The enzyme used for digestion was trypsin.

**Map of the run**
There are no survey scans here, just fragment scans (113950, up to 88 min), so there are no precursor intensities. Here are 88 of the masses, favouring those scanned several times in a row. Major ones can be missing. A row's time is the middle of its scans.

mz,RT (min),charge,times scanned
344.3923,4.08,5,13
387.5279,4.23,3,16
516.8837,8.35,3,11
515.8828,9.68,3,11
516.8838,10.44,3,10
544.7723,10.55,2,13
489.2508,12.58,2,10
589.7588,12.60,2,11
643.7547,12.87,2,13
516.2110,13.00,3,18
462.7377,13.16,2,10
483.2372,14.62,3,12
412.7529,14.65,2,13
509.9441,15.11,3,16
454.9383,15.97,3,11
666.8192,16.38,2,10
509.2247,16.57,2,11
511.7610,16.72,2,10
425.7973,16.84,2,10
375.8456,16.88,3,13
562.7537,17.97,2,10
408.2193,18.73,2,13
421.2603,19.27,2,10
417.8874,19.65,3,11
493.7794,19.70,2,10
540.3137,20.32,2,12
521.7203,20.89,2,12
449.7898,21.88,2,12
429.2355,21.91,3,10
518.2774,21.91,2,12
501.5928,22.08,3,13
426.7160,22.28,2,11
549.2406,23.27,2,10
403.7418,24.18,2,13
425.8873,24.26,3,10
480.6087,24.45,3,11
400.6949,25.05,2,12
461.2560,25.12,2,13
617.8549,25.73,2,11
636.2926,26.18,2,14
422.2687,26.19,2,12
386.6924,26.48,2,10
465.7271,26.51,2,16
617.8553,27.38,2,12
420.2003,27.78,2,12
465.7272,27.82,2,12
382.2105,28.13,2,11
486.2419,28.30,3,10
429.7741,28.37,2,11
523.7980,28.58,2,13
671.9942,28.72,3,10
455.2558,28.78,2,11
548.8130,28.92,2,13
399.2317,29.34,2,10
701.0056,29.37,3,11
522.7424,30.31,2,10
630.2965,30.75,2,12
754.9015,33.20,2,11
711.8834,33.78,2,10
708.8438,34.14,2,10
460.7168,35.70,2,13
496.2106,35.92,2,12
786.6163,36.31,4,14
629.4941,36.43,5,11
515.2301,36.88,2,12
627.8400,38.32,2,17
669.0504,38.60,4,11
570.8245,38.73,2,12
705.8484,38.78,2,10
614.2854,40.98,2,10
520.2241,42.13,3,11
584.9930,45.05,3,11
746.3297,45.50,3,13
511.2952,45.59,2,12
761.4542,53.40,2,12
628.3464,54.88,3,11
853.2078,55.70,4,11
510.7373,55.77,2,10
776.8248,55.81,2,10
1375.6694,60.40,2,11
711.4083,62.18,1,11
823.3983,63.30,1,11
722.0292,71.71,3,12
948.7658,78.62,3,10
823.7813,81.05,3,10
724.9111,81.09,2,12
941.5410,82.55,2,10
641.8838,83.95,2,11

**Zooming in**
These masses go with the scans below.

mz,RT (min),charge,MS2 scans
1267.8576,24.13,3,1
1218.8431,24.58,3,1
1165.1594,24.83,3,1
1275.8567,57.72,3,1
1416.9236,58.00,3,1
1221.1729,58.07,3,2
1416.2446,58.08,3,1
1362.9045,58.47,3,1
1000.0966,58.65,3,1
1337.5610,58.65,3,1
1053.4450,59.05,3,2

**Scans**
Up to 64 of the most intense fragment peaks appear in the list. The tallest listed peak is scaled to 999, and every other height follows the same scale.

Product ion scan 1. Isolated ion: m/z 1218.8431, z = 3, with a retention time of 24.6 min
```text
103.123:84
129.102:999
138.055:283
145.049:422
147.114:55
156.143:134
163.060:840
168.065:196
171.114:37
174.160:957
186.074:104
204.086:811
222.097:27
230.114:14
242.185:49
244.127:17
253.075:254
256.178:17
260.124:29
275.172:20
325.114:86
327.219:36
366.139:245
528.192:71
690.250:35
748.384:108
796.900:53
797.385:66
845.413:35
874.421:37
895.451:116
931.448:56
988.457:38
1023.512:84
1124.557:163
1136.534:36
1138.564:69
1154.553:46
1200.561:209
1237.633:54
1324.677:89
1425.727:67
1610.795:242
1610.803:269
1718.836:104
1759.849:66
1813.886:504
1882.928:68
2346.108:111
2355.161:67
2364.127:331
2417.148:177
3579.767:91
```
Fragment assignments: 147.114 is y1 +K, 275.172 is y2 +Q, 748.384 is y7, 895.451 is y8 +F, 1023.512 is y9 +Q, 1124.557 is y10 +T, 1237.633 is y11 +L, 1324.677 is y12 +S, 1425.727 is y13 +T, 1136.534 is b11, 129.102 is y1-H2O, 845.413 is b8-H2O, 138.055 is oxonium HexNAc fragment, 168.065 is oxonium HexNAc-2H2O, 186.074 is oxonium HexNAc-H2O, 204.086 is oxonium HexNAc, 366.139 is oxonium HexHexNAc, 528.192 is oxonium Hex2HexNAc, 1610.803 is Y0, 1813.886 is Y1, 260.124 is internal ATS
Best hit: NATSLTQFSADSLQK, glycosylated (about 2044 Da of glycan, composition uncertain)
Match confidence: high

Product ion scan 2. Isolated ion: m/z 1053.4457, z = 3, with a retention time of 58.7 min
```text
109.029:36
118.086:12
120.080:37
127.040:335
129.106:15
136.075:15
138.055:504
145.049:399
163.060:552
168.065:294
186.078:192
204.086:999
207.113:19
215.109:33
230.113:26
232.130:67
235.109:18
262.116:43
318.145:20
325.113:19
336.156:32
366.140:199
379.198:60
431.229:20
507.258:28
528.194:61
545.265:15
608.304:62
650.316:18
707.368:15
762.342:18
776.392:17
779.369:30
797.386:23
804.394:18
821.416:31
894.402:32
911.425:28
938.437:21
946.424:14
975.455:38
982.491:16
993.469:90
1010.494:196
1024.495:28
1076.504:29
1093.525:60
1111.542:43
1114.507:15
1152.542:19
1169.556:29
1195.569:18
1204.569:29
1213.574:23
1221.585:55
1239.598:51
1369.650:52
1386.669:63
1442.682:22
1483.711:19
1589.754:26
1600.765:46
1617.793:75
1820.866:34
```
Fragment assignments: 118.086 is y1 +V, 232.130 is y2 +N, 379.198 is y3 +F, 507.258 is y4 +Q, 608.304 is y5 +T, 707.368 is y6 +V, 821.416 is y7 +N, 1169.556 is y10 +NSF, 235.109 is b2 +AY, 336.156 is b3 +T, 650.316 is b6 +INS, 797.386 is b7 +F, 911.425 is b8 +N, 1010.494 is b9 +V, 1111.542 is b10 +T, 1239.598 is b11 +Q, 1386.669 is b12 +F, 804.394 is y7-NH3, 1152.542 is y10-NH3, 318.145 is b3-H2O, 431.229 is b4-H2O, 779.369 is b7-H2O, 894.402 is b8-NH3, 993.469 is b9-NH3, 1093.525 is b10-H2O, 1221.585 is b11-H2O, 1369.650 is b12-NH3, 207.113 is a2, 138.055 is oxonium HexNAc fragment, 168.065 is oxonium HexNAc-2H2O, 186.078 is oxonium HexNAc-H2O, 204.086 is oxonium HexNAc, 366.140 is oxonium HexHexNAc, 528.194 is oxonium Hex2HexNAc, 1617.793 is Y0, 1820.866 is Y1, 230.113 is internal TQ, 120.080 is imm(F), 136.075 is imm(Y)
Best hit: AYTINSFN(HexNAc2Hex7)VTQFNV
Match confidence: high

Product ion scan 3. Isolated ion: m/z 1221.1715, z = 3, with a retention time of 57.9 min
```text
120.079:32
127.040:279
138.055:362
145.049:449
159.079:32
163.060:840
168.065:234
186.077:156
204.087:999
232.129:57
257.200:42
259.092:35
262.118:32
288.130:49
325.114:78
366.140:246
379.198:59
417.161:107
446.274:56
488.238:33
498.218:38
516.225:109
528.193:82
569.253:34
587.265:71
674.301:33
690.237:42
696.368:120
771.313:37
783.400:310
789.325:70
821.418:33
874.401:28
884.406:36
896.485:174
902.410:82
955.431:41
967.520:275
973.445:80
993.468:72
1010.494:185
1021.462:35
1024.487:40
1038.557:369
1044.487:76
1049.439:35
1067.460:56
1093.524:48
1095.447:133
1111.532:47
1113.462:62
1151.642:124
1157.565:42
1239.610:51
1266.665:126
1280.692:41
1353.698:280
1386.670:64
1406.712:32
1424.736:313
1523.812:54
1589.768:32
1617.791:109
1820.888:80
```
Fragment assignments: 232.129 is y2 +NV, 379.198 is y3 +F, 821.418 is y7, 1010.494 is b9, 1111.532 is b10 +T, 1239.610 is b11 +Q, 1386.670 is b12 +F, 993.468 is b9-NH3, 1093.524 is b10-H2O, 138.055 is oxonium HexNAc fragment, 168.065 is oxonium HexNAc-2H2O, 186.077 is oxonium HexNAc-H2O, 204.087 is oxonium HexNAc, 366.140 is oxonium HexHexNAc, 528.193 is oxonium Hex2HexNAc, 1617.791 is Y0, 1820.888 is Y1, 120.079 is imm(F)
Best hit: AYTINSFNVTQFNV with an N-glycan of about 2044 Da, composition not settled
Match confidence: high

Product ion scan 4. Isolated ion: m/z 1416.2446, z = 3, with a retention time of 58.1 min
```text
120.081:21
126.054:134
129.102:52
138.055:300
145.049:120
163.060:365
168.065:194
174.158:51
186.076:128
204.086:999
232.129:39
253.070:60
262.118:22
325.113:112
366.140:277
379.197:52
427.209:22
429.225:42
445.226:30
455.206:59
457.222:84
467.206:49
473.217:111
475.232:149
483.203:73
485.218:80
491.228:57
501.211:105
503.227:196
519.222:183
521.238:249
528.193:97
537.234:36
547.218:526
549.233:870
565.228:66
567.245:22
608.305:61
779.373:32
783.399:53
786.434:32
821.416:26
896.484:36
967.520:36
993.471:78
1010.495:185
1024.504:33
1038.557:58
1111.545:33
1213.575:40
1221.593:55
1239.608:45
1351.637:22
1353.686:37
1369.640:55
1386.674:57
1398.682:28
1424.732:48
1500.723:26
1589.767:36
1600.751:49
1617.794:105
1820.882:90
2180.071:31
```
Fragment assignments: 232.129 is y2 +NV, 379.197 is y3 +F, 608.305 is y5 +TQ, 821.416 is y7 +NV, 1010.495 is b9, 1111.545 is b10 +T, 1239.608 is b11 +Q, 1386.674 is b12 +F, 1500.723 is b13 +N, 779.373 is b7-H2O, 993.471 is b9-NH3, 1221.593 is b11-H2O, 1369.640 is b12-NH3, 138.055 is oxonium HexNAc fragment, 168.065 is oxonium HexNAc-2H2O, 186.076 is oxonium HexNAc-H2O, 204.086 is oxonium HexNAc, 366.140 is oxonium HexHexNAc, 528.193 is oxonium Hex2HexNAc, 1617.794 is Y0, 1820.882 is Y1, 491.228 is internal TQFN, 120.081 is imm(F)
Best hit: AYTINSFNVTQFNV carrying about 2629 Da of N-glycan of unsettled composition
Match confidence: high

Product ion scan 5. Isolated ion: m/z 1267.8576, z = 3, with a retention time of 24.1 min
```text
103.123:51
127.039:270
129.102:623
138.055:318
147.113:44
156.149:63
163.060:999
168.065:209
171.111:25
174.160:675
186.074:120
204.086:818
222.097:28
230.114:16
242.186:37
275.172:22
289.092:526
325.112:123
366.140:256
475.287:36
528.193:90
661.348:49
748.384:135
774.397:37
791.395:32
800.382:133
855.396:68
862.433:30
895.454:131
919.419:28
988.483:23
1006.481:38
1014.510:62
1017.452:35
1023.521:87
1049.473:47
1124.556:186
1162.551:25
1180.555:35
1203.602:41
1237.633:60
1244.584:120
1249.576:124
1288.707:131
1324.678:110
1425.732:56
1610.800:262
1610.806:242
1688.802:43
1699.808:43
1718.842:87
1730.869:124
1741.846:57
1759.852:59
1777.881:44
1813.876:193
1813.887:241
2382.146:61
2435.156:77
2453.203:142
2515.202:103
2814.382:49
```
Fragment assignments: 147.113 is y1 +K, 275.172 is y2 +Q, 475.287 is y4 +SL, 661.348 is y6 +AD, 748.384 is y7 +S, 895.454 is y8 +F, 1023.521 is y9 +Q, 1124.556 is y10 +T, 1237.633 is y11 +L, 1324.678 is y12 +S, 1425.732 is y13 +T, 129.102 is y1-H2O, 1006.481 is y9-NH3, 138.055 is oxonium HexNAc fragment, 168.065 is oxonium HexNAc-2H2O, 186.074 is oxonium HexNAc-H2O, 204.086 is oxonium HexNAc, 366.140 is oxonium HexHexNAc, 528.193 is oxonium Hex2HexNAc, 1610.800 is Y0, 1813.876 is Y1
Best hit: N(HexNAc2Hex11)ATSLTQFSADSLQK picked at isotope +2
Match confidence: high

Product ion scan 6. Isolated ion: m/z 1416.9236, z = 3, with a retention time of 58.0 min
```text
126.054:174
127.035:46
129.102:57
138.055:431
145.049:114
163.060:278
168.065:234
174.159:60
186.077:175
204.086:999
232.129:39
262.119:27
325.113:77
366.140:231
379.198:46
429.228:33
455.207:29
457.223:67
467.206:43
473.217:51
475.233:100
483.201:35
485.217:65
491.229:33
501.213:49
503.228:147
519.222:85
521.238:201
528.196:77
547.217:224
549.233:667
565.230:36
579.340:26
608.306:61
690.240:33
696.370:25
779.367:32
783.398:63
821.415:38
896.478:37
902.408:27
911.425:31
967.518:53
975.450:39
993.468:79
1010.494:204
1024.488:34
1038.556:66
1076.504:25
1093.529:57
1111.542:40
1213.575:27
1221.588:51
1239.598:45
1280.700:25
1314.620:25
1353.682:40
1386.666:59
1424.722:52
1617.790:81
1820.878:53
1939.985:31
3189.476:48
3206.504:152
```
Fragment assignments: 232.129 is y2 +NV, 379.198 is y3 +F, 608.306 is y5 +TQ, 821.415 is y7 +NV, 911.425 is b8, 1010.494 is b9 +V, 1111.542 is b10 +T, 1239.598 is b11 +Q, 1386.666 is b12 +F, 779.367 is b7-H2O, 993.468 is b9-NH3, 1093.529 is b10-H2O, 1221.588 is b11-H2O, 138.055 is oxonium HexNAc fragment, 168.065 is oxonium HexNAc-2H2O, 186.077 is oxonium HexNAc-H2O, 204.086 is oxonium HexNAc, 366.140 is oxonium HexHexNAc, 528.196 is oxonium Hex2HexNAc, 1617.790 is Y0, 1820.878 is Y1, 262.119 is internal FN
Best hit: AYTINSFNVTQFNV plus an N-glycan near 2629 Da; its composition is open, taking the precursor as the M+2 isotope peak
Match confidence: high

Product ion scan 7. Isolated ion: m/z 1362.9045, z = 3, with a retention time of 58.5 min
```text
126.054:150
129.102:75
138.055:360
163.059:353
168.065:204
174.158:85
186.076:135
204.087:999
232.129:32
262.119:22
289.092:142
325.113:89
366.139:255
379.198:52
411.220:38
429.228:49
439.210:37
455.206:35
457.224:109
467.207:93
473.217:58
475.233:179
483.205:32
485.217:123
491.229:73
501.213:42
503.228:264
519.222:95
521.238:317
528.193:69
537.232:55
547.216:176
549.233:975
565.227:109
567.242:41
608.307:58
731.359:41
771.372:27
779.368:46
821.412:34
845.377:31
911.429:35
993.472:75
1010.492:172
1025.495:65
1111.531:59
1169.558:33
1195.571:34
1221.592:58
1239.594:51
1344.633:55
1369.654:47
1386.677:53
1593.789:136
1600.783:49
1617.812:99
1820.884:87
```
Fragment assignments: 232.129 is y2 +NV, 379.198 is y3 +F, 608.307 is y5 +TQ, 821.412 is y7 +NV, 1169.558 is y10 +NSF, 911.429 is b8, 1010.492 is b9 +V, 1111.531 is b10 +T, 1239.594 is b11 +Q, 1386.677 is b12 +F, 779.368 is b7-H2O, 993.472 is b9-NH3, 1221.592 is b11-H2O, 1369.654 is b12-NH3, 138.055 is oxonium HexNAc fragment, 168.065 is oxonium HexNAc-2H2O, 186.076 is oxonium HexNAc-H2O, 204.087 is oxonium HexNAc, 366.139 is oxonium HexHexNAc, 528.193 is oxonium Hex2HexNAc, 1617.812 is Y0, 1820.884 is Y1, 262.119 is internal FN, 491.229 is internal TQFN
Best hit: AYTINSFNVTQFNV with an N-glycan of about 2467 Da, composition not settled, taking the precursor as the M+2 isotope peak
Match confidence: high

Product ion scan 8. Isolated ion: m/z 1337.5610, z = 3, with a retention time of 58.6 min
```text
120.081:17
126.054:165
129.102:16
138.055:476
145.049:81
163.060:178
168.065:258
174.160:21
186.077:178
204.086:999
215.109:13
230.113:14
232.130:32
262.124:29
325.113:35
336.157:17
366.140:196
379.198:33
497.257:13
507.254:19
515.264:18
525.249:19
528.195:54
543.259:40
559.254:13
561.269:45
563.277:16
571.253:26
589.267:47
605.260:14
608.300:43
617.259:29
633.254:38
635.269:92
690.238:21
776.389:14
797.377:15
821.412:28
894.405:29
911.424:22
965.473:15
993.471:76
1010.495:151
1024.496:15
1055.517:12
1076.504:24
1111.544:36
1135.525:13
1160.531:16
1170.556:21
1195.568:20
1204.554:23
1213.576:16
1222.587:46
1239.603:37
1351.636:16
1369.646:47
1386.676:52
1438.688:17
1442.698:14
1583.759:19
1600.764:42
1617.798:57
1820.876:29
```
Fragment assignments: 232.130 is y2 +NV, 379.198 is y3 +F, 507.254 is y4 +Q, 608.300 is y5 +T, 821.412 is y7 +NV, 1055.517 is y9 +SF, 336.157 is b3 +AYT, 563.277 is b5 +IN, 797.377 is b7 +SF, 911.424 is b8 +N, 1010.495 is b9 +V, 1111.544 is b10 +T, 1239.603 is b11 +Q, 1386.676 is b12 +F, 894.405 is b8-NH3, 993.471 is b9-NH3, 1222.587 is b11-NH3, 1369.646 is b12-NH3, 138.055 is oxonium HexNAc fragment, 168.065 is oxonium HexNAc-2H2O, 186.077 is oxonium HexNAc-H2O, 204.086 is oxonium HexNAc, 366.140 is oxonium HexHexNAc, 528.195 is oxonium Hex2HexNAc, 1617.798 is Y0, 1820.876 is Y1, 230.113 is internal TQ, 120.081 is imm(F)
Best hit: AYTINSFNVTQFNV carrying about 2393 Da of N-glycan of unsettled composition
Match confidence: high

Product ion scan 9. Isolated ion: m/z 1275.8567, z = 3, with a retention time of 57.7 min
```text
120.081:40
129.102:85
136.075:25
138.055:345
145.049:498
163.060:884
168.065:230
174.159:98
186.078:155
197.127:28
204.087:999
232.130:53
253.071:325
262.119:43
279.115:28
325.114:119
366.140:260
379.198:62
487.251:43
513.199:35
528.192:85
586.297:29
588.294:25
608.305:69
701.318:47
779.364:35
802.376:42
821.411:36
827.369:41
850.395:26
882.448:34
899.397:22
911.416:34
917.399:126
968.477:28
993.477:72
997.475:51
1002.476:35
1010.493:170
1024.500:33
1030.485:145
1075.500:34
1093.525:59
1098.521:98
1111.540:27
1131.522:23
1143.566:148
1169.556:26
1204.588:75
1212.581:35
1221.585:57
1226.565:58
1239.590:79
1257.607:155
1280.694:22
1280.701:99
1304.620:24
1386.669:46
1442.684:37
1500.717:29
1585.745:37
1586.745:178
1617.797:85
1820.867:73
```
Fragment assignments: 232.130 is y2 +NV, 379.198 is y3 +F, 608.305 is y5 +TQ, 821.411 is y7 +NV, 968.477 is y8 +F, 1169.556 is y10 +NS, 911.416 is b8, 1010.493 is b9 +V, 1111.540 is b10 +T, 1239.590 is b11 +Q, 1386.669 is b12 +F, 1500.717 is b13 +N, 779.364 is b7-H2O, 993.477 is b9-NH3, 1093.525 is b10-H2O, 1221.585 is b11-H2O, 138.055 is oxonium HexNAc fragment, 168.065 is oxonium HexNAc-2H2O, 186.078 is oxonium HexNAc-H2O, 204.087 is oxonium HexNAc, 366.140 is oxonium HexHexNAc, 528.192 is oxonium Hex2HexNAc, 1617.797 is Y0, 1820.867 is Y1, 262.119 is internal FN, 120.081 is imm(F), 136.075 is imm(Y)
Best hit: AYTINSFNVTQFNV, glycosylated (about 2206 Da of glycan, composition uncertain), taking the precursor as the M+2 isotope peak
Match confidence: high

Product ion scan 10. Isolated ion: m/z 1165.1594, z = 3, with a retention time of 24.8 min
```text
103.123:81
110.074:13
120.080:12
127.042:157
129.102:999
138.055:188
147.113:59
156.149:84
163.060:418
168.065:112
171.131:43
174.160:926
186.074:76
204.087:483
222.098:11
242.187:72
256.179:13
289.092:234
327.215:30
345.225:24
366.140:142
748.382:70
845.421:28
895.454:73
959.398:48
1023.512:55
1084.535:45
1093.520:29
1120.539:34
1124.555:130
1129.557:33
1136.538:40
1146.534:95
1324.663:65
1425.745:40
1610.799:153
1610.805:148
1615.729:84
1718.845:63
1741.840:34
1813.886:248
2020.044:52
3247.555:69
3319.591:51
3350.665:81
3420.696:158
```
Fragment assignments: 147.113 is y1 +K, 748.382 is y7, 895.454 is y8 +F, 1023.512 is y9 +Q, 1124.555 is y10 +T, 1324.663 is y12 +SL, 1425.745 is y13 +T, 1136.538 is b11, 129.102 is y1-H2O, 845.421 is b8-H2O, 138.055 is oxonium HexNAc fragment, 168.065 is oxonium HexNAc-2H2O, 186.074 is oxonium HexNAc-H2O, 204.087 is oxonium HexNAc, 366.140 is oxonium HexHexNAc, 1610.805 is Y0, 1813.886 is Y1, 120.080 is imm(F)
Best hit: NATSLTQFSADSLQK with an N-glycan of about 1882 Da, composition not settled, taking the precursor as the M+1 isotope peak
Match confidence: high

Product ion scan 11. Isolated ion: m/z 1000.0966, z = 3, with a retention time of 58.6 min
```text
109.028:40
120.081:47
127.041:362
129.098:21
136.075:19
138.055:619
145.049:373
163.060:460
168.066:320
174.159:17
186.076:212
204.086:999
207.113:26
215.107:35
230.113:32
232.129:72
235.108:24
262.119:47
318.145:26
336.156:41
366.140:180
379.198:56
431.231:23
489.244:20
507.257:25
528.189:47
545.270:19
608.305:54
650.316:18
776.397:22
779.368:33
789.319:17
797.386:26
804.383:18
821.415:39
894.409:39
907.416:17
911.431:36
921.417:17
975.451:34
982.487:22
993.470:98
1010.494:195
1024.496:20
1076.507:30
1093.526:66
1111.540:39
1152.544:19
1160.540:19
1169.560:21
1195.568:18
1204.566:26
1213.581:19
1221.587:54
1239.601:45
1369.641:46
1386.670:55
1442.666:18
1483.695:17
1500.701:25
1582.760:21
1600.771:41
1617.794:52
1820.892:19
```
Fragment assignments: none
Best hit: unknown

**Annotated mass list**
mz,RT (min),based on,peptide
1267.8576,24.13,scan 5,N(HexNAc2Hex11)ATSLTQFSADSLQK picked at isotope +2
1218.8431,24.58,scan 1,"NATSLTQFSADSLQK with an N-glycan of about 2044 Da, composition not settled"
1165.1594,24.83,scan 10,"NATSLTQFSADSLQK, glycosylated (about 1882 Da of glycan, composition uncertain), taking the precursor as the M+1 isotope peak"
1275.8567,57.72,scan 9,"AYTINSFNVTQFNV, glycosylated (about 2206 Da of glycan, composition uncertain), taking the precursor as the M+2 isotope peak"
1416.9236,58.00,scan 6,"AYTINSFNVTQFNV with an N-glycan of about 2629 Da, composition not settled, taking the precursor as the M+2 isotope peak"
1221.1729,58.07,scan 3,AYTINSFNVTQFNV carrying about 2044 Da of N-glycan of unsettled composition
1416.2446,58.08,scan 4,"AYTINSFNVTQFNV with an N-glycan of about 2629 Da, composition not settled"
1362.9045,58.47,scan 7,"AYTINSFNVTQFNV, glycosylated (about 2467 Da of glycan, composition uncertain), taking the precursor as the M+2 isotope peak"
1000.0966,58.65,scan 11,unknown
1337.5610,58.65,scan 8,"AYTINSFNVTQFNV with an N-glycan of about 2393 Da, composition not settled"
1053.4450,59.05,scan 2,AYTINSFN(HexNAc2Hex7)VTQFNV